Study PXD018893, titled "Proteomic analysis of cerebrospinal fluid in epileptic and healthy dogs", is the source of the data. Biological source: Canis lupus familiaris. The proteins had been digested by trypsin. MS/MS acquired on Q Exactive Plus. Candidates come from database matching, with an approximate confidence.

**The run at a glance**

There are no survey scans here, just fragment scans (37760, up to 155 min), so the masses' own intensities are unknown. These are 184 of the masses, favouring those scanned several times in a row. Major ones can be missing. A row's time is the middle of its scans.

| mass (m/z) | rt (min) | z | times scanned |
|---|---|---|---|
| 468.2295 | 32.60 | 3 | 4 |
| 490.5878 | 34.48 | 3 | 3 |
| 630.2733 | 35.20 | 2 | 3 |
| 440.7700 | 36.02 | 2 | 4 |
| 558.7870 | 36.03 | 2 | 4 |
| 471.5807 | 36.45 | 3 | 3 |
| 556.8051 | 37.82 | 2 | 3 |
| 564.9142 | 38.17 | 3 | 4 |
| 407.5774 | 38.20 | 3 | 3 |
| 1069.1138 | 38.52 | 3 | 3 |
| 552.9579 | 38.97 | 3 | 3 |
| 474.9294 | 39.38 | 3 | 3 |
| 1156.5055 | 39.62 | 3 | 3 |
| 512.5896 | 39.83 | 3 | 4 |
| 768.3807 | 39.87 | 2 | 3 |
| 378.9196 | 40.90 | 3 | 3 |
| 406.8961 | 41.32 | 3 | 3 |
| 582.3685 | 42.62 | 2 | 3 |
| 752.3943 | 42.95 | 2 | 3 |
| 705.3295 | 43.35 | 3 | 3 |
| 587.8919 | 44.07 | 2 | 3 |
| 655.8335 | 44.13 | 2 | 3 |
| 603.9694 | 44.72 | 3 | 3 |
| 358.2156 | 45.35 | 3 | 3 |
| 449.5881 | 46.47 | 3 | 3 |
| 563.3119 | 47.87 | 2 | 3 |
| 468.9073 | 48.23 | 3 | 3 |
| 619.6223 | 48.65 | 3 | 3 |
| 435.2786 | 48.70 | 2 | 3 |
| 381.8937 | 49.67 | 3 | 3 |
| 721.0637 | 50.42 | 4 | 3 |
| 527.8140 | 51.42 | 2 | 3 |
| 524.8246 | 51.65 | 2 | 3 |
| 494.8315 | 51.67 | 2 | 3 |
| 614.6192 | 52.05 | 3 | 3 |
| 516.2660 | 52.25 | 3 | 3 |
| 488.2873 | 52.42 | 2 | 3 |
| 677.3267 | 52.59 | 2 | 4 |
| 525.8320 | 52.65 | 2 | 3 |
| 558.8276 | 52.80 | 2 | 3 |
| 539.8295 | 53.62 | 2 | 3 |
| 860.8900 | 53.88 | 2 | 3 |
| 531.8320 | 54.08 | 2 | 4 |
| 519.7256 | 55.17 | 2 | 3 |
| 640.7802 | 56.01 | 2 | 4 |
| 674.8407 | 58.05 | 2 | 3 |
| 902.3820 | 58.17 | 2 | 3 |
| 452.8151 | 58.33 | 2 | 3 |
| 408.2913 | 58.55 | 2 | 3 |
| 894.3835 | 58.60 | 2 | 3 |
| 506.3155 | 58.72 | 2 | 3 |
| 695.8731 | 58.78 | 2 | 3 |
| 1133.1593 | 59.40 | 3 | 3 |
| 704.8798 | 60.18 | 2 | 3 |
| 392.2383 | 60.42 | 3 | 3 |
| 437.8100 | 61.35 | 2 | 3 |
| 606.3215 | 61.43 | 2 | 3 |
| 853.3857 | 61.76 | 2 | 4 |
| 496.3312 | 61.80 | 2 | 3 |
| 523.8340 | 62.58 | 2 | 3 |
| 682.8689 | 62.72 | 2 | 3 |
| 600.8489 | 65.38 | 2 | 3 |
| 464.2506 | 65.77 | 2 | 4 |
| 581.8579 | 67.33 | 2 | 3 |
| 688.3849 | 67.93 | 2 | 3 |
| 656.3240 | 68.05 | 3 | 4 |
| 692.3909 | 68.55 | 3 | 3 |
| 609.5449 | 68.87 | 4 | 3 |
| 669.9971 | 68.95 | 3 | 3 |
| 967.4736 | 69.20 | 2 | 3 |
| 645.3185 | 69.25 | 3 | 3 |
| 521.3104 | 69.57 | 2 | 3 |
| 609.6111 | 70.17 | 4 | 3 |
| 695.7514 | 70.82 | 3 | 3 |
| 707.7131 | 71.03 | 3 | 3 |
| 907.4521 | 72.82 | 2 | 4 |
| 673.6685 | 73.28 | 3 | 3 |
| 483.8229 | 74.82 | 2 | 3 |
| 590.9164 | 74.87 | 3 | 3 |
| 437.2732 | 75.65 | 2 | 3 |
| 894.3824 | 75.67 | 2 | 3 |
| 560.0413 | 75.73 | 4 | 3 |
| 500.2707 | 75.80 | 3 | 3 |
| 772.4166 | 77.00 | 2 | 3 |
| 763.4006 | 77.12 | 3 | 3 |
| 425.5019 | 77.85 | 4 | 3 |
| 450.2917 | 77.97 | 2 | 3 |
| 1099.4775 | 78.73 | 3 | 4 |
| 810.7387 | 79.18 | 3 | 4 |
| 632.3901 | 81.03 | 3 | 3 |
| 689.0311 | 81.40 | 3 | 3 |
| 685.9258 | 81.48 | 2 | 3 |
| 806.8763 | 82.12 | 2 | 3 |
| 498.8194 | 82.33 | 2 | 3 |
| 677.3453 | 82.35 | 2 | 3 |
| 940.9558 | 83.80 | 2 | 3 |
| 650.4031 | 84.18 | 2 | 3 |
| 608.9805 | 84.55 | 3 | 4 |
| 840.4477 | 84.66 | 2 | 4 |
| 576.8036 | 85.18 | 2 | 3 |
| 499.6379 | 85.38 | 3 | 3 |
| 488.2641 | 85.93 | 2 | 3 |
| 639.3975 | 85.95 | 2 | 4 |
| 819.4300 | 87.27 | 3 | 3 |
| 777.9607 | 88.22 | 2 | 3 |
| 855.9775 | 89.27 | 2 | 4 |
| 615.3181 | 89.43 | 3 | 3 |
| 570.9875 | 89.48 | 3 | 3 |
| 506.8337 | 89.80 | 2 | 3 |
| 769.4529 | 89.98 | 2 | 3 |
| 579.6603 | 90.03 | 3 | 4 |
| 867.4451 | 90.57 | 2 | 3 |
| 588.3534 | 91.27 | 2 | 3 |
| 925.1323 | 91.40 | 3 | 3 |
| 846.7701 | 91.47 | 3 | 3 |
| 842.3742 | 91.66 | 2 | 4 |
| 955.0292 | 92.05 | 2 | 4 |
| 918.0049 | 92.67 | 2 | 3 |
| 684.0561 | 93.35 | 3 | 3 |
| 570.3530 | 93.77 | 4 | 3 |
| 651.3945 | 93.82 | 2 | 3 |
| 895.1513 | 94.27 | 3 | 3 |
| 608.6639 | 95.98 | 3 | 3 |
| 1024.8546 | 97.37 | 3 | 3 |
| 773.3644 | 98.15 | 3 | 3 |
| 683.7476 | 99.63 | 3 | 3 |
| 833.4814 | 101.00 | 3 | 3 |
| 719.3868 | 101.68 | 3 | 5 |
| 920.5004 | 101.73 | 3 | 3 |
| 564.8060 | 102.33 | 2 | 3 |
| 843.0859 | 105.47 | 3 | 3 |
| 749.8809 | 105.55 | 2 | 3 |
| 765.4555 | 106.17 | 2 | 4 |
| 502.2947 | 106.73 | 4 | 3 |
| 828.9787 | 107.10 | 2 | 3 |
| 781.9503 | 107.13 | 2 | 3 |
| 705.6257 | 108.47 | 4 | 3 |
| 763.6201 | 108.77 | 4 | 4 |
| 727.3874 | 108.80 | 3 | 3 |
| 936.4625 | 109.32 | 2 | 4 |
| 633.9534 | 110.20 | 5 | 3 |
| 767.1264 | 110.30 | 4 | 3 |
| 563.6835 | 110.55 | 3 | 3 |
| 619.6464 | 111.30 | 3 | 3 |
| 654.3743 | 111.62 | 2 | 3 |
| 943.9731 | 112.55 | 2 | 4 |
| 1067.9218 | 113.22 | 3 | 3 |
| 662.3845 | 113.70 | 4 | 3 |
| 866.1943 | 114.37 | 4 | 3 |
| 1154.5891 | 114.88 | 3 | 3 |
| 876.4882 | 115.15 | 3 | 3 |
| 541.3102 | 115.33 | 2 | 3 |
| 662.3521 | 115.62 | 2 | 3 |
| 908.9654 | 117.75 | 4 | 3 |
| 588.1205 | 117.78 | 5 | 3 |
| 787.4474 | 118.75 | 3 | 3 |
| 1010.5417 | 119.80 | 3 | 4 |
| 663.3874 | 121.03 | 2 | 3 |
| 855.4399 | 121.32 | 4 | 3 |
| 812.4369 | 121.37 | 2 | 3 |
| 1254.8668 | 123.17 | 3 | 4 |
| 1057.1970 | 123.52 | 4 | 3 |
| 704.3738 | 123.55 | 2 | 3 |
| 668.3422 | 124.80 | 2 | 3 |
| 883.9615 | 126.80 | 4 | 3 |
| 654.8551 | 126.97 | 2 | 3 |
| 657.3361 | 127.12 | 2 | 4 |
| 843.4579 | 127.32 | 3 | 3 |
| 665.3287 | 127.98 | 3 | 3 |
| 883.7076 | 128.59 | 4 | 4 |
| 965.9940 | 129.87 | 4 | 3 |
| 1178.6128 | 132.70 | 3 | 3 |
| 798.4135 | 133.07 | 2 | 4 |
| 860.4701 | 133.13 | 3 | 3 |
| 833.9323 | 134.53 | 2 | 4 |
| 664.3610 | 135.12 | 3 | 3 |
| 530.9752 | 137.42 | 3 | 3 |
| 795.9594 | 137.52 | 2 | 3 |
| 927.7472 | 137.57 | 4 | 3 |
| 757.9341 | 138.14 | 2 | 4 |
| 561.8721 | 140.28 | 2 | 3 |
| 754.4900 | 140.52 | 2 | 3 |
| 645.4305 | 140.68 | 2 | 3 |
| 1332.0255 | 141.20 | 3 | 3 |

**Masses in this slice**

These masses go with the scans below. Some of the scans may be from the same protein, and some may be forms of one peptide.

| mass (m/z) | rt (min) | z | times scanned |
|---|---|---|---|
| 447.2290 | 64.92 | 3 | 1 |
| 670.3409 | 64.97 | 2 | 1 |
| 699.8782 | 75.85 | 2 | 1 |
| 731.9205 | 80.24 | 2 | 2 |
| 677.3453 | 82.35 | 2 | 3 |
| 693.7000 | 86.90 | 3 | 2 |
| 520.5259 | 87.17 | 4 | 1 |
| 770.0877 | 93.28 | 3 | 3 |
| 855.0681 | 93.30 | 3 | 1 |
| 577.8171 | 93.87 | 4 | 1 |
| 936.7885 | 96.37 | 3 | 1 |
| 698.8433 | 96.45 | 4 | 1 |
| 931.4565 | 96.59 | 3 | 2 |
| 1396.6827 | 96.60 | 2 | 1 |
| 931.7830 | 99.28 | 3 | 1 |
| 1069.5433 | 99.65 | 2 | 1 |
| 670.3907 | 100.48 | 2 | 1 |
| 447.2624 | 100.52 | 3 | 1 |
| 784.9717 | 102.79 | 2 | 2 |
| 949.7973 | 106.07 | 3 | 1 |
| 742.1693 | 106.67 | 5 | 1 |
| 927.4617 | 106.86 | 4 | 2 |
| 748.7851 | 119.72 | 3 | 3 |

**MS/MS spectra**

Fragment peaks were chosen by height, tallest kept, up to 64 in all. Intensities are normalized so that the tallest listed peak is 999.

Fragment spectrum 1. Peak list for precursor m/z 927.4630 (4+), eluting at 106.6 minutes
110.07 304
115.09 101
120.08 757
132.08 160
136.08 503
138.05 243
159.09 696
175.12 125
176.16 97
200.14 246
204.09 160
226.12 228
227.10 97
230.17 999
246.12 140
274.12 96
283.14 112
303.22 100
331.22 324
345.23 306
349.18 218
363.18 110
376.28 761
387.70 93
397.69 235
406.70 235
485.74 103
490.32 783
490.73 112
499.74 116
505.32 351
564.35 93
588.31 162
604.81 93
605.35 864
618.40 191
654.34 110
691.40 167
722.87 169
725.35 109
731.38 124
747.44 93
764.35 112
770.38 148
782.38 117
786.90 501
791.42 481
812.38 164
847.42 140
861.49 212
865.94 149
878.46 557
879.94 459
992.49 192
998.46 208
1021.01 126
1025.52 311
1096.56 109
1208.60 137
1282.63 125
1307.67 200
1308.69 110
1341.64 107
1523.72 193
Suggested sequence: [+229.1629]-DGWHSWPIVHQWPQGPSTVDAAFSWDNK[+229.1629]
How sure: near certain, 99%
Peak assignments: [(110.07, "H immonium"), (120.08, "F immonium"), (159.09, "W immonium"), (226.12, "PQ internal"), (230.17, "intact tag"), (246.12, "SW-CO internal"), (274.12, "SW internal"), (283.14, "PQG internal"), (363.18, "b4(2+)"), (376.28, "y1"), (387.70, "y4-NH3(2+)"), (397.69, "b5-H2O(2+)"), (406.70, "b5(2+)"), (490.32, "y2"), (490.73, "b6-H2O(2+)"), (499.74, "b6(2+)"), (604.81, "b8(2+)"), (605.35, "y3"), (654.34, "b9(2+)"), (722.87, "b10(2+)"), (725.35, "b4"), (786.90, "b11(2+)"), (791.42, "y4"), (812.38, "b5"), (847.42, "b20(3+)"), (878.46, "y5"), (879.94, "b12(2+)"), (992.49, "b14(2+)"), (998.46, "b6"), (1021.01, "b15(2+)"), (1025.52, "y6"), (1096.56, "y7"), (1208.60, "b8"), (1282.63, "y9"), (1307.67, "b9")]

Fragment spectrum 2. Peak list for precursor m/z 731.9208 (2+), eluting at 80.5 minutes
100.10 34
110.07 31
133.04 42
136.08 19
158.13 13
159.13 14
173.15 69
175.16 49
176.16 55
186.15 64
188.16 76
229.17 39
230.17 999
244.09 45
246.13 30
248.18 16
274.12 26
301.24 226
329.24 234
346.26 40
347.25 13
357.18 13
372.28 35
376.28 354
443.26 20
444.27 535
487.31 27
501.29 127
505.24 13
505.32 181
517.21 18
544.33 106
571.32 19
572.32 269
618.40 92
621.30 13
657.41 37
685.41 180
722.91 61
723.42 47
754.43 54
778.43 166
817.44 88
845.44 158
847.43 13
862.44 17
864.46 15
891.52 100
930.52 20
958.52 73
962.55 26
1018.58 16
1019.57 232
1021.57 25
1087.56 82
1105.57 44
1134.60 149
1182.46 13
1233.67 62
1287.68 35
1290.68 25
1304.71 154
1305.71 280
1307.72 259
Suggested sequence: [+229.1629]-VDGALC[+57.0215]IEK[+229.1629]
How sure: near certain, 99%
Peak assignments: [(133.04, "C(cam) immonium"), (230.17, "intact tag"), (244.09, "DGA internal"), (246.13, "LC[+57.0215]-CO internal"), (274.12, "LC[+57.0215] internal"), (301.24, "a1"), (329.24, "b1"), (357.18, "DGAL internal"), (376.28, "y1"), (444.27, "b2"), (487.31, "y2-H2O"), (501.29, "b3"), (505.32, "y2"), (544.33, "a4"), (572.32, "b4"), (618.40, "y3"), (657.41, "a5"), (685.41, "b5"), (722.91, "precursor-H2O(2+)"), (778.43, "y4"), (817.44, "a6"), (845.44, "b6"), (891.52, "y5"), (930.52, "a7"), (958.52, "b7"), (962.55, "y6"), (1019.57, "y7"), (1087.56, "b8"), (1134.60, "y8")]

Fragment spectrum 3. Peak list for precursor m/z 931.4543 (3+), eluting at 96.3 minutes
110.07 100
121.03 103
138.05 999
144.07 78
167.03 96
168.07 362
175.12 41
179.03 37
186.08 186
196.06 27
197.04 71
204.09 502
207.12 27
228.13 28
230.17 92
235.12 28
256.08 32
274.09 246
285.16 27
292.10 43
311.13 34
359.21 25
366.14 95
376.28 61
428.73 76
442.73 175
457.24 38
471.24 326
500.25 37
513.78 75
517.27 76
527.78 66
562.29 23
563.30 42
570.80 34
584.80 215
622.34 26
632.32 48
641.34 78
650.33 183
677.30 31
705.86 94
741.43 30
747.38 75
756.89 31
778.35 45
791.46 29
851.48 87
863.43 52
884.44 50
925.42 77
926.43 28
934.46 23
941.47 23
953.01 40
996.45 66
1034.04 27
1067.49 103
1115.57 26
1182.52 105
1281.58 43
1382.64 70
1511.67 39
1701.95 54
Suggested sequence: [+229.1629]-EFGSPHGINLETVDAAFTC[+57.0215]PGTSR
How sure: near certain, 99%
Peak assignments: [(110.07, "H immonium"), (175.12, "y1"), (230.17, "intact tag"), (285.16, "GIN internal"), (359.21, "b1"), (442.73, "b6(2+)"), (471.24, "b7(2+)"), (500.25, "y5-NH3"), (517.27, "y5"), (527.78, "b8(2+)"), (563.30, "b3"), (584.80, "b9(2+)"), (622.34, "a4"), (632.32, "b4-H2O"), (641.34, "b10(2+)"), (650.33, "b4"), (677.30, "y6"), (705.86, "b11(2+)"), (747.38, "b5"), (778.35, "y7"), (863.43, "b14(2+)"), (884.44, "b6"), (925.42, "y8"), (934.46, "b16(2+)"), (941.47, "b7"), (996.45, "y9"), (1067.49, "y10"), (1182.52, "y11"), (1281.58, "y12"), (1382.64, "y13"), (1511.67, "y14")]

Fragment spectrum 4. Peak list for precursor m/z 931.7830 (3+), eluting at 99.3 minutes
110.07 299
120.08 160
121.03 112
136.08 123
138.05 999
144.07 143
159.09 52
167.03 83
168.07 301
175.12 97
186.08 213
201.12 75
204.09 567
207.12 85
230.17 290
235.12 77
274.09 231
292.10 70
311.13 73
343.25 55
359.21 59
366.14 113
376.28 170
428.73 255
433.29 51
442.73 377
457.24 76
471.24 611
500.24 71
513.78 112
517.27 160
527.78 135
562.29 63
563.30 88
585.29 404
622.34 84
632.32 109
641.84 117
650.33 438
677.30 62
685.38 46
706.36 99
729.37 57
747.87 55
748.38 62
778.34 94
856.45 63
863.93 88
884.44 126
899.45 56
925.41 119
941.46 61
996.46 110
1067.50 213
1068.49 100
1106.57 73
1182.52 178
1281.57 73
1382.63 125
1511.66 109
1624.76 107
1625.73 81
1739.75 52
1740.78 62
Against scan 3, this peptide measures about 0.99 Da heavier. The peaks in common include that scan's y7, y8, y9, y10, y11, y12, y13 and y14. Shifted by that mass, divided by the ion's charge: that scan's b9(2+) to 585.29, b10(2+) to 641.84, b11(2+) to 706.36, b14(2+) to 863.93.
Suggested sequence: [+229.1629]-EFGSPHGIN[+0.9840]LETVDAAFTC[+57.0215]PGTSR
How sure: near certain, 99%
Peak assignments: [(110.07, "H immonium"), (120.08, "F immonium"), (175.12, "y1"), (201.12, "TV internal"), (207.12, "PH-CO internal"), (230.17, "intact tag"), (235.12, "PH internal"), (359.21, "b1"), (442.73, "b6(2+)"), (471.24, "b7(2+)"), (500.24, "y5-NH3"), (517.27, "y5"), (527.78, "b8(2+)"), (563.30, "b3"), (585.29, "b9(2+)"), (622.34, "a4"), (632.32, "b4-H2O"), (641.84, "b10(2+)"), (650.33, "b4"), (677.30, "y6"), (706.36, "b11(2+)"), (729.37, "b5-H2O"), (747.87, "b12-H2O(2+)"), (778.34, "y7"), (856.45, "a6"), (863.93, "b14(2+)"), (884.44, "b6"), (899.45, "b15(2+)"), (925.41, "y8"), (941.46, "b7"), (996.46, "y9"), (1067.50, "y10"), (1182.52, "y11"), (1281.57, "y12"), (1382.63, "y13"), (1511.66, "y14"), (1624.76, "y15")]

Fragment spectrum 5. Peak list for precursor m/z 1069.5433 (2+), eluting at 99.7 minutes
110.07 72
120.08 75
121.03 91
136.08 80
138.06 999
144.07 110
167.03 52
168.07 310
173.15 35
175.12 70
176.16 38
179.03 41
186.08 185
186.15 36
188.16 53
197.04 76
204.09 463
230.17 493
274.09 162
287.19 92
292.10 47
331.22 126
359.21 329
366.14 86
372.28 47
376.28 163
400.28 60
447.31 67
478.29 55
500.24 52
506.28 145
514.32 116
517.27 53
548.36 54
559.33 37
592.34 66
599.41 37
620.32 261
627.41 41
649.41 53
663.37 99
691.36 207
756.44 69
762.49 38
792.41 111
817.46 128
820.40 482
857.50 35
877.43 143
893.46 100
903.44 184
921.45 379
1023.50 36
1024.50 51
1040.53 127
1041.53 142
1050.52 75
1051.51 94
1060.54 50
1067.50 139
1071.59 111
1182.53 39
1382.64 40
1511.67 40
Relative to scan 3, this peptide measures about 654.27 Da lighter. The peaks in common include scan 3's y1, y5, y10, y11, y13 and y14.
Suggested sequence: [+229.1629]-GINLETVDAAFTC[+57.0215]PGTSR
How sure: very likely, 90%
Peak assignments: [(120.08, "F immonium"), (175.12, "y1"), (230.17, "intact tag"), (287.19, "b1"), (372.28, "a2"), (400.28, "b2"), (500.24, "y5-NH3"), (514.32, "b3"), (517.27, "y5"), (599.41, "a4"), (627.41, "b4"), (756.44, "b5"), (857.50, "b6"), (1060.54, "precursor-H2O(2+)"), (1067.50, "y10"), (1071.59, "b8"), (1182.53, "y11"), (1382.64, "y13"), (1511.67, "y14")]

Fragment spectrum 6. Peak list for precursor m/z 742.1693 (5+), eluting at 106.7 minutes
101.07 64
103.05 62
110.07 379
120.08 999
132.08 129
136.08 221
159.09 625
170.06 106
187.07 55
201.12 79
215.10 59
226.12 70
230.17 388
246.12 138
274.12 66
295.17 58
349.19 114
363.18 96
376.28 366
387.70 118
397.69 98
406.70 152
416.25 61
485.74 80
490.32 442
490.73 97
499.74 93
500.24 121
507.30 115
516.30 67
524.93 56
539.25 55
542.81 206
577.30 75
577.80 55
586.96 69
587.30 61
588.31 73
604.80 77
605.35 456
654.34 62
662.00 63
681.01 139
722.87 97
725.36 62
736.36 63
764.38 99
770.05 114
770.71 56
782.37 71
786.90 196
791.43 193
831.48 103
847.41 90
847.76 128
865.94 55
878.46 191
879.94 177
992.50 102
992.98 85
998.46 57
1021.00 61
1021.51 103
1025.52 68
Same neutral mass as scan 1, in a different charge state and at about the same time. Recurring here: that scan's b15(2+), b20(3+), y1, y2, y3, y4, y5 and y6.
Suggested sequence: [+229.1629]-DGWHSWPIVHQWPQGPSTVDAAFSWDNK[+229.1629]
How sure: near certain, 99%
Peak assignments: [(101.07, "Q immonium"), (110.07, "H immonium"), (120.08, "F immonium"), (159.09, "W immonium"), (187.07, "DA internal"), (201.12, "TV internal"), (215.10, "VD internal"), (226.12, "PQ internal"), (230.17, "intact tag"), (246.12, "SW-CO internal"), (274.12, "SW internal"), (363.18, "b4(2+)"), (376.28, "y1"), (387.70, "y4-NH3(2+)"), (397.69, "b5-H2O(2+)"), (406.70, "b5(2+)"), (490.32, "y2"), (490.73, "b6-H2O(2+)"), (499.74, "b6(2+)"), (500.24, "PSTVD internal"), (524.93, "b11(3+)"), (539.25, "b7-H2O(2+)"), (586.96, "b12(3+)"), (588.31, "y3-NH3"), (604.80, "b8(2+)"), (605.35, "y3"), (654.34, "b9(2+)"), (662.00, "b14(3+)"), (681.01, "b15(3+)"), (722.87, "b10(2+)"), (725.36, "b4"), (786.90, "b11(2+)"), (791.43, "y4"), (847.41, "b20(3+)"), (878.46, "y5"), (879.94, "b12(2+)"), (992.50, "b14(2+)"), (998.46, "b6"), (1021.00, "b15(2+)"), (1021.51, "b15(2+)+i"), (1025.52, "y6")]

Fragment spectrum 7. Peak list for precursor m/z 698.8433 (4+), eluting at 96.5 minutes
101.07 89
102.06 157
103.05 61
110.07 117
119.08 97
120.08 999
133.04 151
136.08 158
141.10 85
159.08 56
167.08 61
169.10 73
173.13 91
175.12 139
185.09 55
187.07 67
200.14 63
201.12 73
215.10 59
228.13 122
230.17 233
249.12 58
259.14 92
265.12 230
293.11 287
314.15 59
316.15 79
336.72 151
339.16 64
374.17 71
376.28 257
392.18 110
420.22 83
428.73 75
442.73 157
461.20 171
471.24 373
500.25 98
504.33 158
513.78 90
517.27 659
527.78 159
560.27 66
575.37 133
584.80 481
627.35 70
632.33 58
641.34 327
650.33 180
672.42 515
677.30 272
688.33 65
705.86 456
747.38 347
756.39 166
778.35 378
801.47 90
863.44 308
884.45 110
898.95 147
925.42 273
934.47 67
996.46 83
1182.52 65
The same neutral mass as scan 3, in a different charge state and at about the same time. The peaks in common include that scan's b16(2+), y1, y5, y6, y7, y8, y9 and y11.
Suggested sequence: [+229.1629]-EFGSPHGINLETVDAAFTC[+57.0215]PGTSR
How sure: near certain, 99%
Peak assignments: [(102.06, "E immonium"), (110.07, "H immonium"), (120.08, "F immonium"), (133.04, "C(cam) immonium"), (159.08, "GT internal"), (167.08, "SP-H2O internal"), (173.13, "TV-CO internal"), (175.12, "y1"), (185.09, "SP internal"), (187.07, "DA internal"), (200.14, "IN-CO internal"), (201.12, "TV internal"), (215.10, "VD internal"), (228.13, "IN internal"), (230.17, "intact tag"), (249.12, "FT internal"), (259.14, "y5(2+)"), (316.15, "TVD internal"), (339.16, "y6(2+)"), (420.22, "y4"), (442.73, "b6(2+)"), (471.24, "b7(2+)"), (500.25, "y5-NH3"), (517.27, "y5"), (527.78, "b8(2+)"), (584.80, "b9(2+)"), (632.33, "b4-H2O"), (641.34, "b10(2+)"), (650.33, "b4"), (677.30, "y6"), (705.86, "b11(2+)"), (747.38, "b5"), (756.39, "b12(2+)"), (778.35, "y7"), (863.44, "b14(2+)"), (884.45, "b6"), (898.95, "b15(2+)"), (925.42, "y8"), (934.47, "b16(2+)"), (996.46, "y9"), (1182.52, "y11")]

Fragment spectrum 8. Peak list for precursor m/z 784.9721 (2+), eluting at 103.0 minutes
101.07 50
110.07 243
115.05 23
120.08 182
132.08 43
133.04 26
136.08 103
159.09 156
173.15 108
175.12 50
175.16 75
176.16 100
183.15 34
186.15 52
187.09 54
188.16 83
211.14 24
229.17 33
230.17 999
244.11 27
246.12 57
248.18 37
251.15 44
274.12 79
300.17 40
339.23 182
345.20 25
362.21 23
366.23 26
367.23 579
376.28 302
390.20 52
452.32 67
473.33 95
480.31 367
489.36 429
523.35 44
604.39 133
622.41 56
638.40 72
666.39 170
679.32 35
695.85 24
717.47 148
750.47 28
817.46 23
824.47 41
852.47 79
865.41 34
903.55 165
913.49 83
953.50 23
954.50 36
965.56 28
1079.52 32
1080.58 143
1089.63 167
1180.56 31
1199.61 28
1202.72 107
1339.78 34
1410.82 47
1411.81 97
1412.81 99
Suggested sequence: [+229.1629]-HLWWLDLK[+229.1629]
How sure: near certain, 99%
Peak assignments: [(110.07, "H immonium"), (159.09, "W immonium"), (230.17, "intact tag"), (300.17, "LW internal"), (339.23, "a1"), (367.23, "b1"), (376.28, "y1"), (452.32, "a2"), (480.31, "b2"), (489.36, "y2"), (604.39, "y3"), (638.40, "a3"), (666.39, "b3"), (717.47, "y4"), (824.47, "a4"), (852.47, "b4"), (903.55, "y5"), (965.56, "b5"), (1080.58, "b6"), (1089.63, "y6"), (1202.72, "y7")]

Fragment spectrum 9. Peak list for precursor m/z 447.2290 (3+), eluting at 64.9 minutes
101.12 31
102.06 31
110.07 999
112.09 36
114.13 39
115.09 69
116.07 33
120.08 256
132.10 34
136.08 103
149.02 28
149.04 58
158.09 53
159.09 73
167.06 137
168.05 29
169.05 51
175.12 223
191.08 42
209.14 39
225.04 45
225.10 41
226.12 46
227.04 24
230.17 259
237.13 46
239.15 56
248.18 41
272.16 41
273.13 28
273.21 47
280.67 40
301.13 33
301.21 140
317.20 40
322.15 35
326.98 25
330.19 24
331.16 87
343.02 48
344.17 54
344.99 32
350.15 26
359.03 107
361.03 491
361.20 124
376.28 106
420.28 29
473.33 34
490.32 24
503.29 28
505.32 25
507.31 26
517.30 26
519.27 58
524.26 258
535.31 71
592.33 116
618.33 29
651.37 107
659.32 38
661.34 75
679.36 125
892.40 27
Suggested sequence: [+229.1629]-AFSGSHYWR
How sure: near certain, 99%
Peak assignments: [(110.07, "H immonium"), (112.09, "R-NH3 immonium"), (120.08, "F immonium"), (136.08, "Y immonium"), (158.09, "y1-NH3"), (159.09, "W immonium"), (175.12, "y1"), (225.10, "SH internal"), (230.17, "intact tag"), (273.13, "HY-CO internal"), (273.21, "a1"), (301.13, "HY internal"), (301.21, "b1"), (322.15, "YW-CO internal"), (331.16, "y4(2+)"), (344.17, "y2-NH3"), (350.15, "YW internal"), (361.20, "y2"), (420.28, "a2"), (507.31, "a3"), (517.30, "b3-H2O"), (524.26, "y3"), (535.31, "b3"), (592.33, "b4"), (651.37, "a5"), (679.36, "b5"), (892.40, "y7")]

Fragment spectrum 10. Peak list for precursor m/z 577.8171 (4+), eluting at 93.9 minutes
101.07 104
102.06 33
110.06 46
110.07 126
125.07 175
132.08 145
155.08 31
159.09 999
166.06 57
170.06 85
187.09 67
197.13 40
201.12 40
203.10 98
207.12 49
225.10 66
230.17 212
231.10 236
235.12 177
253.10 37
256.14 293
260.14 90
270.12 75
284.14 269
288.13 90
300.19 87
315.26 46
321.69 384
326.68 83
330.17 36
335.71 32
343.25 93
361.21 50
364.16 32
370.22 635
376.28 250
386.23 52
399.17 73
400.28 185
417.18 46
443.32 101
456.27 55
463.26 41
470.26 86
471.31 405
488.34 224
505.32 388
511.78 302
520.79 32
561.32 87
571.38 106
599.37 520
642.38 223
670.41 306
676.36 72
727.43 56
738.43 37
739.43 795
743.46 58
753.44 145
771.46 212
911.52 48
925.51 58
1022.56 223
Suggested sequence: [+229.1629]-LGAQATWTEVPWPHEK[+229.1629]
How sure: near certain, 99%
Peak assignments: [(101.07, "Q immonium"), (102.06, "E immonium"), (110.07, "H immonium"), (159.09, "W immonium"), (197.13, "VP internal"), (203.10, "TE-CO internal"), (207.12, "PH-CO internal"), (230.17, "intact tag"), (231.10, "TE internal"), (235.12, "PH internal"), (256.14, "PW-CO internal"), (260.14, "TW-CO internal"), (270.12, "TW-H2O internal"), (284.14, "PW internal"), (288.13, "TW internal"), (315.26, "a1"), (321.69, "y3(2+)"), (330.17, "TEV internal"), (343.25, "b1"), (361.21, "y4-H2O(2+)"), (364.16, "PHE internal"), (370.22, "y4(2+)"), (376.28, "y1"), (399.17, "WTE-H2O internal"), (400.28, "b2"), (417.18, "WTE internal"), (443.32, "a3"), (463.26, "y5(2+)"), (471.31, "b3"), (505.32, "y2"), (511.78, "y6(2+)"), (561.32, "y7(2+)"), (571.38, "a4"), (599.37, "b4"), (642.38, "y3"), (670.41, "b5"), (676.36, "y9(2+)"), (739.43, "y4"), (743.46, "a6"), (753.44, "b6-H2O"), (771.46, "b6"), (925.51, "y5"), (1022.56, "y6")]

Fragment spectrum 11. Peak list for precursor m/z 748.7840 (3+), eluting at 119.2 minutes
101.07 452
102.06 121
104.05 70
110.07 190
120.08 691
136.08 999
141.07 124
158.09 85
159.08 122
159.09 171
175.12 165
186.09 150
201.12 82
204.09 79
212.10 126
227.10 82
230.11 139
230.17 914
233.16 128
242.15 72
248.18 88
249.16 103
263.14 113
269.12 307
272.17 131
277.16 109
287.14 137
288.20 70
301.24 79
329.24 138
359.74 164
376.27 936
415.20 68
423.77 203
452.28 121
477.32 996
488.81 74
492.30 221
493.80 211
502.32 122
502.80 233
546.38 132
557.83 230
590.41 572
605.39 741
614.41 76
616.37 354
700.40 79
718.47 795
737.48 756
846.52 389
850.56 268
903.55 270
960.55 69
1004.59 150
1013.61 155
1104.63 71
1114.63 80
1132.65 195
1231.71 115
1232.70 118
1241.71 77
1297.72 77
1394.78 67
Suggested sequence: [+229.1629]-VYLIQGTQVYIFLTK[+229.1629]
How sure: near certain, 99%
Peak assignments: [(101.07, "Q immonium"), (120.08, "F immonium"), (136.08, "Y immonium"), (141.07, "GT-H2O internal"), (158.09, "QG-CO internal"), (159.08, "GT internal"), (186.09, "QG internal"), (212.10, "TQ-H2O internal"), (230.11, "TQ internal"), (230.17, "intact tag"), (242.15, "IQ internal"), (249.16, "YL-CO internal"), (263.14, "VY internal"), (269.12, "QGT-H2O internal"), (277.16, "YL internal"), (287.14, "QGT internal"), (301.24, "a1"), (329.24, "b1"), (376.27, "y1"), (477.32, "y2"), (492.30, "b2"), (590.41, "y3"), (605.39, "b3"), (718.47, "b4"), (737.48, "y4"), (846.52, "b5"), (850.56, "y5"), (903.55, "b6"), (1004.59, "b7"), (1013.61, "y6"), (1114.63, "b8-H2O"), (1132.65, "b8"), (1231.71, "b9"), (1394.78, "b10")]

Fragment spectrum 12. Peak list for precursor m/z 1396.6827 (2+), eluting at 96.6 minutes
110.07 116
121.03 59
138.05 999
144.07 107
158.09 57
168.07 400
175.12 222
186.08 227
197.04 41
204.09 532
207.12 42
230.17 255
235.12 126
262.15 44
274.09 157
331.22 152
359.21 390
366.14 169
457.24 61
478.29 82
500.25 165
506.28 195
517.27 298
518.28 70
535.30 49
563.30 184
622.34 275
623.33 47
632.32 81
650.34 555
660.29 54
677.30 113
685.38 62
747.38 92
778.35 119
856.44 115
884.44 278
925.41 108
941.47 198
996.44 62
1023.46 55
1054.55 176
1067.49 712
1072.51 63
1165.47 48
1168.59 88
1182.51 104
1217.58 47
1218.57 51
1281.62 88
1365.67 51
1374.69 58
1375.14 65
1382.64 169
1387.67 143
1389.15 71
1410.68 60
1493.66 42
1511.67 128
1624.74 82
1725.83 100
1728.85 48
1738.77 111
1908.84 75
The same neutral mass as scan 7, at another charge and at about the same time. The peaks in common include scan 7's b6, y1, y5, y6, y7, y8, y9 and y11.
Suggested sequence: [+229.1629]-EFGSPHGINLETVDAAFTC[+57.0215]PGTSR
How sure: near certain, 99%
Peak assignments: [(110.07, "H immonium"), (158.09, "y1-NH3"), (175.12, "y1"), (207.12, "PH-CO internal"), (230.17, "intact tag"), (235.12, "PH internal"), (262.15, "y2"), (331.22, "a1"), (359.21, "b1"), (478.29, "a2"), (500.25, "y5-NH3"), (506.28, "b2"), (517.27, "y5"), (535.30, "a3"), (563.30, "b3"), (622.34, "a4"), (632.32, "b4-H2O"), (650.34, "b4"), (660.29, "y6-NH3"), (677.30, "y6"), (747.38, "b5"), (778.35, "y7"), (884.44, "b6"), (925.41, "y8"), (941.47, "b7"), (996.44, "y9"), (1054.55, "b8"), (1067.49, "y10"), (1165.47, "y11-NH3"), (1168.59, "b9"), (1182.51, "y11"), (1217.58, "y23(2+)"), (1382.64, "y13"), (1387.67, "precursor-H2O(2+)"), (1493.66, "y14-H2O"), (1511.67, "y14"), (1624.74, "y15"), (1725.83, "b14")]

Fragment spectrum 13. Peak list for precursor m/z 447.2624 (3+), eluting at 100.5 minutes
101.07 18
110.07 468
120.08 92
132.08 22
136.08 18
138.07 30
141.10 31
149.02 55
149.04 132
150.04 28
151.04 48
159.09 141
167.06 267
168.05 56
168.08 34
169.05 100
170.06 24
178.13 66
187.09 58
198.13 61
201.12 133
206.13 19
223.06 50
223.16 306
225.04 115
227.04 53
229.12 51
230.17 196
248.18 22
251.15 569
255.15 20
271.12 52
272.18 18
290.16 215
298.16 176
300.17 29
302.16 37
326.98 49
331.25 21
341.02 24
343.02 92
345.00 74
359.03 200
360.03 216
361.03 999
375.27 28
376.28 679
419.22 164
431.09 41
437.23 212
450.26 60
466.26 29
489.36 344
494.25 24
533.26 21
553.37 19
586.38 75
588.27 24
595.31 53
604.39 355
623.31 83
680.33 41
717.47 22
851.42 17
Relative to scan 8, the neutral mass is about 229.16 Da lighter. Recurring here: scan 8's y1, y2, y3 and y4. Moved by the same mass: that scan's b2 to 251.15, b3 to 437.23, b4 to 623.31, b6 to 851.42.
Suggested sequence: HLWWLDLK[+229.1629]
How sure: near certain, 99%
Peak assignments: [(110.07, "H immonium"), (159.09, "W immonium"), (201.12, "LD-CO internal"), (223.16, "a2"), (229.12, "LD internal"), (230.17, "intact tag"), (251.15, "b2"), (272.18, "LW-CO internal"), (300.17, "LW internal"), (376.28, "y1"), (419.22, "b3-H2O"), (437.23, "b3"), (489.36, "y2"), (586.38, "y3-H2O"), (595.31, "a4"), (604.39, "y3"), (623.31, "b4"), (717.47, "y4"), (851.42, "b6")]

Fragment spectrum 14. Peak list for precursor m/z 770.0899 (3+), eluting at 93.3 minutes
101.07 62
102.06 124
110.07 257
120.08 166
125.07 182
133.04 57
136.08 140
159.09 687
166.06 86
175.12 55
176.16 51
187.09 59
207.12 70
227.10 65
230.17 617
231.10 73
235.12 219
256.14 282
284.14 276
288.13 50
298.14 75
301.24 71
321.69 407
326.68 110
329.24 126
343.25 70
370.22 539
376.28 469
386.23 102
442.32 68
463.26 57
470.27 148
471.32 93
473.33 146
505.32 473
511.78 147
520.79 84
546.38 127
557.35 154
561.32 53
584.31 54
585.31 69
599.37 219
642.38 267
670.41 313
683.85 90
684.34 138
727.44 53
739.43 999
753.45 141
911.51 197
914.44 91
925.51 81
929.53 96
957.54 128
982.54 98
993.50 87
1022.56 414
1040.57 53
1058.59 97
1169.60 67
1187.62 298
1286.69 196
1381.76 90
The same neutral mass as scan 10, at another charge. Shared peaks include that scan's y3(2+), y4, y4(2+), y5, y5(2+), y6, y6(2+) and y7(2+).
Suggested sequence: [+229.1629]-LGAQATWTEVPWPHEK[+229.1629]
How sure: near certain, 99%
Peak assignments: [(101.07, "Q immonium"), (102.06, "E immonium"), (110.07, "H immonium"), (159.09, "W immonium"), (207.12, "PH-CO internal"), (230.17, "intact tag"), (231.10, "TE internal"), (235.12, "PH internal"), (256.14, "PW-CO internal"), (284.14, "PW internal"), (288.13, "TW internal"), (321.69, "y3(2+)"), (343.25, "b1"), (370.22, "y4(2+)"), (376.28, "y1"), (463.26, "y5(2+)"), (505.32, "y2"), (511.78, "y6(2+)"), (561.32, "y7(2+)"), (599.37, "b4"), (642.38, "y3"), (670.41, "b5"), (739.43, "y4"), (753.45, "b6-H2O"), (925.51, "y5"), (957.54, "b7"), (1022.56, "y6"), (1040.57, "b8-H2O"), (1058.59, "b8"), (1187.62, "b9"), (1286.69, "b10")]

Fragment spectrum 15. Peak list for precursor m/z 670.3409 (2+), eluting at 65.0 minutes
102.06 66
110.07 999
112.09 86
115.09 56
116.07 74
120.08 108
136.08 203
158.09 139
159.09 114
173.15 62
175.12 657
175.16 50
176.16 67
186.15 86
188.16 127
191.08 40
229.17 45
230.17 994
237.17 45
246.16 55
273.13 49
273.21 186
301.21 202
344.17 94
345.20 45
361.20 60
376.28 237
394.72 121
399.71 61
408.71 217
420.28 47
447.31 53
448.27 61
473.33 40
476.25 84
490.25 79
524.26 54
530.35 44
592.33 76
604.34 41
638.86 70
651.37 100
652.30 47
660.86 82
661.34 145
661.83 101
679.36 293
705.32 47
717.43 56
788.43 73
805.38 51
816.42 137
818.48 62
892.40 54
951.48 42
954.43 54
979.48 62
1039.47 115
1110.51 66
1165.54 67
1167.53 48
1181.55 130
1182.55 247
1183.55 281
The same neutral mass as scan 9, at another charge and at about the same time. Shared peaks include scan 9's b1, b4, b5, y1, y2, y3 and y7.
Suggested sequence: [+229.1629]-AFSGSHYWR
How sure: near certain, 99%
Peak assignments: [(110.07, "H immonium"), (112.09, "R-NH3 immonium"), (120.08, "F immonium"), (136.08, "Y immonium"), (158.09, "y1-NH3"), (159.09, "W immonium"), (175.12, "y1"), (230.17, "intact tag"), (273.21, "a1"), (301.21, "b1"), (344.17, "y2-NH3"), (361.20, "y2"), (399.71, "b6-H2O(2+)"), (408.71, "b6(2+)"), (420.28, "a2"), (448.27, "b2"), (490.25, "b7(2+)"), (524.26, "y3"), (592.33, "b4"), (661.34, "precursor-H2O(2+)"), (661.83, "precursor-NH3(2+)"), (679.36, "b5"), (805.38, "y6"), (816.42, "b6"), (892.40, "y7"), (979.48, "b7"), (1039.47, "y8"), (1165.54, "b8")]

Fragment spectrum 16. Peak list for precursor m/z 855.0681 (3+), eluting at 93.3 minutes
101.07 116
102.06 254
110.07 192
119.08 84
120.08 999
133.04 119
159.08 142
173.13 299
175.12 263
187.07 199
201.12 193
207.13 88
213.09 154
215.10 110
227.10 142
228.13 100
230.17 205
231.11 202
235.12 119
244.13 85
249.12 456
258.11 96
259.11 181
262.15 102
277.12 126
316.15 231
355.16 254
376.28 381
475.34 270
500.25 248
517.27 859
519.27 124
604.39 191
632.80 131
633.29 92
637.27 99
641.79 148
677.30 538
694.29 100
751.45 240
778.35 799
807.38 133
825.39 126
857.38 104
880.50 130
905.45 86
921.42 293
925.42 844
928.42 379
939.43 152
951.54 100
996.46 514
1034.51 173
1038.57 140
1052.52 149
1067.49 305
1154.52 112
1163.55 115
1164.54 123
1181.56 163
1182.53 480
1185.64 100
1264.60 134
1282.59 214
Relative to scan 3, this peptide measures about 229.16 Da lighter. Recurring here: scan 3's y1, y5, y6, y7, y8, y9, y10 and y11.
Suggested sequence: EFGSPHGINLETVDAAFTC[+57.0215]PGTSR
How sure: near certain, 99%
Peak assignments: [(102.06, "a1"), (110.07, "H immonium"), (120.08, "F immonium"), (133.04, "C(cam) immonium"), (159.08, "GT internal"), (173.13, "TV-CO internal"), (175.12, "y1"), (187.07, "DA internal"), (201.12, "TV internal"), (207.13, "PH-CO internal"), (215.10, "VD internal"), (228.13, "IN internal"), (235.12, "PH internal"), (249.12, "a2"), (258.11, "DAA internal"), (259.11, "b2-H2O"), (262.15, "y2"), (277.12, "b2"), (316.15, "TVD internal"), (500.25, "y5-NH3"), (517.27, "y5"), (519.27, "PHGIN internal"), (632.80, "b12-H2O(2+)"), (633.29, "b12-NH3(2+)"), (637.27, "b6-H2O"), (677.30, "y6"), (694.29, "b7-H2O"), (778.35, "y7"), (807.38, "b8-H2O"), (825.39, "b8"), (921.42, "b9-H2O"), (925.42, "y8"), (939.43, "b9"), (996.46, "y9"), (1034.51, "b10-H2O"), (1052.52, "b10"), (1067.49, "y10"), (1163.55, "b11-H2O"), (1164.54, "b11-NH3"), (1181.56, "b11"), (1182.53, "y11"), (1264.60, "b12-H2O")]

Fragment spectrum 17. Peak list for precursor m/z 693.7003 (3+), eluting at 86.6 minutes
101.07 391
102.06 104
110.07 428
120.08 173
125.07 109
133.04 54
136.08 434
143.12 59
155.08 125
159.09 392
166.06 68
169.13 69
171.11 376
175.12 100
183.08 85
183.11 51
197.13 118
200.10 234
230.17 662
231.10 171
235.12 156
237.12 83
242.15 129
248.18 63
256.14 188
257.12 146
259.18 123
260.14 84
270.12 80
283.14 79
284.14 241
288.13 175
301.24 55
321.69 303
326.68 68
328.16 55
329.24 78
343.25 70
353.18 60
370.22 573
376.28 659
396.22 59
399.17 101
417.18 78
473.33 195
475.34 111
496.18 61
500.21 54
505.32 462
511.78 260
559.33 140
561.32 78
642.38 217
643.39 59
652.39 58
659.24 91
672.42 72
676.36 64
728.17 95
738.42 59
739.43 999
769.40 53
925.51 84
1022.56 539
Against scan 10, this peptide measures about 229.16 Da lighter. Shared peaks include that scan's y3(2+), y4, y4(2+), y5, y6, y6(2+), y7(2+) and y9(2+). Shifted by that mass: scan 10's b2 to 171.11, b3 to 242.15.
Suggested sequence: LGAQATWTEVPWPHEK[+229.1629]
How sure: near certain, 99%
Peak assignments: [(101.07, "Q immonium"), (102.06, "E immonium"), (110.07, "H immonium"), (143.12, "a2"), (159.09, "W immonium"), (169.13, "VP-CO internal"), (171.11, "b2"), (197.13, "VP internal"), (200.10, "AQ internal"), (230.17, "intact tag"), (231.10, "TE internal"), (235.12, "PH internal"), (242.15, "b3"), (256.14, "PW-CO internal"), (257.12, "GAQ internal"), (260.14, "TW-CO internal"), (270.12, "TW-H2O internal"), (284.14, "PW internal"), (288.13, "TW internal"), (321.69, "y3(2+)"), (328.16, "GAQA internal"), (353.18, "b4-NH3"), (370.22, "y4(2+)"), (376.28, "y1"), (399.17, "WTE-H2O internal"), (417.18, "WTE internal"), (505.32, "y2"), (511.78, "y6(2+)"), (561.32, "y7(2+)"), (642.38, "y3"), (676.36, "y9(2+)"), (739.43, "y4"), (769.40, "y10(2+)"), (925.51, "y5"), (1022.56, "y6")]

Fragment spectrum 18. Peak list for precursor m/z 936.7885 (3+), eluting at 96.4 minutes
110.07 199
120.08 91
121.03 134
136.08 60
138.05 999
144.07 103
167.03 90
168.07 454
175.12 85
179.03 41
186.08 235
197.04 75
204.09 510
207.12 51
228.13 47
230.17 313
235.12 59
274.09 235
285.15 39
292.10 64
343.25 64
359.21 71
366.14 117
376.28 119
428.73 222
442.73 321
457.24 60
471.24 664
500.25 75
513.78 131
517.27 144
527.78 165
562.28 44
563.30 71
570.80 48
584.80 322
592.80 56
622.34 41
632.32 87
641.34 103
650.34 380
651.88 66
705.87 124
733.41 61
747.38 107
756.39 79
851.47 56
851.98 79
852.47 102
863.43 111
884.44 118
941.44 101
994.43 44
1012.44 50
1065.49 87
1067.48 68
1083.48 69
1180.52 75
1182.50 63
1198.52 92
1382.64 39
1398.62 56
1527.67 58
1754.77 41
Suggested sequence: no peptide assigned

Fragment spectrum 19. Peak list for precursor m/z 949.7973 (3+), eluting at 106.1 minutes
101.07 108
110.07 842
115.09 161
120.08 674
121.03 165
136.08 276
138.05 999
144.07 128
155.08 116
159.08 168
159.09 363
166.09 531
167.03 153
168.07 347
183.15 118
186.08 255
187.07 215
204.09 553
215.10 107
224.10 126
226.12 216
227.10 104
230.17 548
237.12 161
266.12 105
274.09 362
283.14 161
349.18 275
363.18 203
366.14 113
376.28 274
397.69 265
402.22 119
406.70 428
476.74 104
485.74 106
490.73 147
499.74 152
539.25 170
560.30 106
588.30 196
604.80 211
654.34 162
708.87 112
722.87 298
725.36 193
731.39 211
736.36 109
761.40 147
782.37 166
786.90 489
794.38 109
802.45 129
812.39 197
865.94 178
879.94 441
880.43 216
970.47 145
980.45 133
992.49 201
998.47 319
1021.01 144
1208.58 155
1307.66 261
Relative to scan 6, this peptide measures about 859.44 Da lighter. Shared peaks include scan 6's b6, b6(2+), b8(2+), b9(2+), b10(2+), b11(2+), b12(2+) and b15(2+). Shifted by that mass: that scan's y6 to 166.09 (y1 here).
Suggested sequence: [+229.1629]-DGWHSWPIVHQWPQGPSTVDAAF
How sure: near certain, 99%
Peak assignments: [(101.07, "Q immonium"), (110.07, "H immonium"), (120.08, "F immonium"), (155.08, "GP internal"), (159.08, "DA-CO internal"), (159.09, "W immonium"), (166.09, "y1"), (187.07, "DA internal"), (215.10, "VD internal"), (226.12, "PQ internal"), (230.17, "intact tag"), (237.12, "y2"), (266.12, "HQ internal"), (283.14, "PQG internal"), (363.18, "b4(2+)"), (397.69, "b5-H2O(2+)"), (402.22, "b2"), (406.70, "b5(2+)"), (490.73, "b6-H2O(2+)"), (499.74, "b6(2+)"), (539.25, "b7-H2O(2+)"), (560.30, "a3"), (588.30, "b3"), (604.80, "b8(2+)"), (654.34, "b9(2+)"), (722.87, "b10(2+)"), (725.36, "b4"), (761.40, "PIVHQW internal"), (786.90, "b11(2+)"), (794.38, "b5-H2O"), (812.39, "b5"), (879.94, "b12(2+)"), (970.47, "a6"), (980.45, "b6-H2O"), (998.47, "b6"), (1021.01, "b15(2+)")]

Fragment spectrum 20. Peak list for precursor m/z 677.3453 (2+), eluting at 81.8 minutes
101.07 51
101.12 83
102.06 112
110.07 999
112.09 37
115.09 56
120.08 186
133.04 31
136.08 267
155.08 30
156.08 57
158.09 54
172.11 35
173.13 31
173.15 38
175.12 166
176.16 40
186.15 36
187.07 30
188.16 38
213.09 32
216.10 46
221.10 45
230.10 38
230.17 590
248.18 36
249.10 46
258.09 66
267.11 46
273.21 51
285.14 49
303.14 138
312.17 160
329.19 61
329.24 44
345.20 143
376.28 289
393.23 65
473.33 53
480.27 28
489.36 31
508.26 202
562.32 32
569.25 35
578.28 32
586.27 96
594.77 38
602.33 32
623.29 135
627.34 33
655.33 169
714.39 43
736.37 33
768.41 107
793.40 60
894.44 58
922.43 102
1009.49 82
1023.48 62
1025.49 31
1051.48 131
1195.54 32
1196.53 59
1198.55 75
Suggested sequence: [+229.1629]-DYFIPC[+57.0215]PGR
How sure: near certain, 99%
Peak assignments: [(112.09, "R-NH3 immonium"), (120.08, "F immonium"), (133.04, "C(cam) immonium"), (136.08, "Y immonium"), (158.09, "y1-NH3"), (175.12, "y1"), (230.17, "intact tag"), (312.17, "y3-NH3"), (329.19, "y3"), (345.20, "b1"), (480.27, "a2"), (508.26, "b2"), (569.25, "y5-NH3"), (586.27, "y5"), (627.34, "a3"), (655.33, "b3"), (768.41, "b4"), (1009.49, "y8"), (1025.49, "b6")]

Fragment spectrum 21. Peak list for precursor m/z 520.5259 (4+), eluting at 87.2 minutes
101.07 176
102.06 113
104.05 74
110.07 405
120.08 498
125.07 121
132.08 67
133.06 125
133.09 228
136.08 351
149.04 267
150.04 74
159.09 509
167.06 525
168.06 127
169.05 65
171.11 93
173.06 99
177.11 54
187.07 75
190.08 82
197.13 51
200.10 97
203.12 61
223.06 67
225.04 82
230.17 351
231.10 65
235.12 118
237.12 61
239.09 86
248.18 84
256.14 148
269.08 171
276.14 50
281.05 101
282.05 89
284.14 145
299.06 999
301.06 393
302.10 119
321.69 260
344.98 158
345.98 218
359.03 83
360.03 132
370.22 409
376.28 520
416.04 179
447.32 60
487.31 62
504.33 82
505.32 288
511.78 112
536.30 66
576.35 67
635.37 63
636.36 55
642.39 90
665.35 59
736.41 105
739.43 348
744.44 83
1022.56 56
The same neutral mass as scan 17, at another charge. Shared peaks include scan 17's b2, y1, y2, y3(2+), y4, y4(2+), y6 and y6(2+).
Suggested sequence: LGAQATWTEVPWPHEK[+229.1629]
How sure: very likely, 90%
Peak assignments: [(101.07, "Q immonium"), (102.06, "E immonium"), (110.07, "H immonium"), (159.09, "W immonium"), (171.11, "b2"), (230.17, "intact tag"), (321.69, "y3(2+)"), (370.22, "y4(2+)"), (376.28, "y1"), (487.31, "y2-H2O"), (505.32, "y2"), (511.78, "y6(2+)"), (739.43, "y4"), (1022.56, "y6")]

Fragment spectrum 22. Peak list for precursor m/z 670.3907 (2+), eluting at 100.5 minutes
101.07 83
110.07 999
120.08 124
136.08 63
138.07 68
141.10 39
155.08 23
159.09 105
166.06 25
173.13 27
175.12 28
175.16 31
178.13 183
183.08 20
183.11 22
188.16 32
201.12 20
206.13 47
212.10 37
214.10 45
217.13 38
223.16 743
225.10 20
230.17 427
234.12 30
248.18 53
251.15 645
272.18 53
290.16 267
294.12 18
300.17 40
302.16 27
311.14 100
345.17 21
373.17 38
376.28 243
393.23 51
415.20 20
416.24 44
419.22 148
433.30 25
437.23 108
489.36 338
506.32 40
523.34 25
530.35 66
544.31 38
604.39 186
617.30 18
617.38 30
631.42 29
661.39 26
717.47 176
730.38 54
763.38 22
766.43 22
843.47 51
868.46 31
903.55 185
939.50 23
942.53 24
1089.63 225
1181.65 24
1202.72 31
The same neutral mass as scan 13, in a different charge state and at about the same time. Shared peaks include that scan's b2, b3, y1, y2, y3 and y4.
Suggested sequence: HLWWLDLK[+229.1629]
How sure: near certain, 99%
Peak assignments: [(110.07, "H immonium"), (159.09, "W immonium"), (223.16, "a2"), (230.17, "intact tag"), (251.15, "b2"), (272.18, "LW-CO internal"), (300.17, "LW internal"), (373.17, "WW internal"), (376.28, "y1"), (415.20, "WLD internal"), (419.22, "b3-H2O"), (437.23, "b3"), (489.36, "y2"), (604.39, "y3"), (661.39, "precursor-H2O(2+)"), (717.47, "y4"), (903.55, "y5"), (1089.63, "y6"), (1202.72, "y7")]

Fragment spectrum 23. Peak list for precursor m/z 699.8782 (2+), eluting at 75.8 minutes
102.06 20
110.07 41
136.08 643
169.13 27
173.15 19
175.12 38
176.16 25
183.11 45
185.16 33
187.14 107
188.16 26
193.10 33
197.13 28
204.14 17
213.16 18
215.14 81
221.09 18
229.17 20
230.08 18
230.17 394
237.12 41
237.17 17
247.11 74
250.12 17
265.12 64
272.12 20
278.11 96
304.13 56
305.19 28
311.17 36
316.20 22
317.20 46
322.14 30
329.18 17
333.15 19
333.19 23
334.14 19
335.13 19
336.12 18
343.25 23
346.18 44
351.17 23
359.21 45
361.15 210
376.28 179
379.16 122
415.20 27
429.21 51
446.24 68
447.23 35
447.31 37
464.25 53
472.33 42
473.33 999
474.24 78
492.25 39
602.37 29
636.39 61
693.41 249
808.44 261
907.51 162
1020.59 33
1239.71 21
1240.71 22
Suggested sequence: GGYTLVDGYPK[+229.1629]
How sure: near certain, 99%
Peak assignments: [(136.08, "Y immonium"), (185.16, "LV-CO internal"), (187.14, "TL-CO internal"), (193.10, "GY-CO internal"), (197.13, "TL-H2O internal"), (213.16, "LV internal"), (215.14, "TL internal"), (221.09, "GY internal"), (230.17, "intact tag"), (237.12, "YT-CO internal"), (247.11, "YT-H2O internal"), (250.12, "a3"), (265.12, "YT internal"), (272.12, "VDG internal"), (278.11, "b3"), (304.13, "GYT-H2O internal"), (322.14, "GYT internal"), (336.12, "DGY internal"), (351.17, "a4"), (361.15, "b4-H2O"), (376.28, "y1"), (379.16, "b4"), (464.25, "a5"), (473.33, "y2"), (474.24, "b5-H2O"), (492.25, "b5"), (636.39, "y3"), (693.41, "y4"), (808.44, "y5"), (907.51, "y6"), (1020.59, "y7")]

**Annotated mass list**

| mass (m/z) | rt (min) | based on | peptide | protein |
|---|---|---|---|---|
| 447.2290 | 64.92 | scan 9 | [+229.1629]-AFSGSHYWR | HPX |
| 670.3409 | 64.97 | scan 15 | [+229.1629]-AFSGSHYWR | HPX |
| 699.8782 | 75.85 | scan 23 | GGYTLVDGYPK[+229.1629] | HPX |
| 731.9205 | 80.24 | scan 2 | [+229.1629]-VDGALC[+57.0215]IEK[+229.1629] | HPX |
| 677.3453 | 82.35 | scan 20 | [+229.1629]-DYFIPC[+57.0215]PGR | HPX |
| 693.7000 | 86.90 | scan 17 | LGAQATWTEVPWPHEK[+229.1629] | HPX |
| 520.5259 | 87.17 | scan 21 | LGAQATWTEVPWPHEK[+229.1629] | HPX |
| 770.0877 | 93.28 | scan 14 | [+229.1629]-LGAQATWTEVPWPHEK[+229.1629] | HPX |
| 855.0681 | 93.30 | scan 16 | EFGSPHGINLETVDAAFTC[+57.0215]PGTSR | HPX |
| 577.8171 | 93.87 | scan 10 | [+229.1629]-LGAQATWTEVPWPHEK[+229.1629] | HPX |
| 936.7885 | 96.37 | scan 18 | unknown | - |
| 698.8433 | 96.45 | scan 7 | [+229.1629]-EFGSPHGINLETVDAAFTC[+57.0215]PGTSR | HPX |
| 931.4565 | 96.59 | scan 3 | [+229.1629]-EFGSPHGINLETVDAAFTC[+57.0215]PGTSR | HPX |
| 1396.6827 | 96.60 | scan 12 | [+229.1629]-EFGSPHGINLETVDAAFTC[+57.0215]PGTSR | HPX |
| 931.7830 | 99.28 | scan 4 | [+229.1629]-EFGSPHGIN[+0.9840]LETVDAAFTC[+57.0215]PGTSR | HPX |
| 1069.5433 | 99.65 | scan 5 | [+229.1629]-GINLETVDAAFTC[+57.0215]PGTSR | HPX |
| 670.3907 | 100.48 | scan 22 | HLWWLDLK[+229.1629] | HPX |
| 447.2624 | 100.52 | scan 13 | HLWWLDLK[+229.1629] | HPX |
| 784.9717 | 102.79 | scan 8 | [+229.1629]-HLWWLDLK[+229.1629] | HPX |
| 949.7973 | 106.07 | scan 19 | [+229.1629]-DGWHSWPIVHQWPQGPSTVDAAF | HPX |
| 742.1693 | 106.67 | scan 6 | [+229.1629]-DGWHSWPIVHQWPQGPSTVDAAFSWDNK[+229.1629] | HPX |
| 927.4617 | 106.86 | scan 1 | [+229.1629]-DGWHSWPIVHQWPQGPSTVDAAFSWDNK[+229.1629] | HPX |
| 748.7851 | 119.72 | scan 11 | [+229.1629]-VYLIQGTQVYIFLTK[+229.1629] | HPX |

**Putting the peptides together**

- Scans 1, 2, 3, 4, 5, 6, 7, 8, 9, 10, 11, 12, 13, 14, 15, 16, 17, 19, 20, 21, 22 and 23: 11 peptides of Hemopexin (HPX, A0A8C0T7L3). These scans cover residues 222-230, 272-280, 286-339, 344-367 and 375-407 of its 458 residues.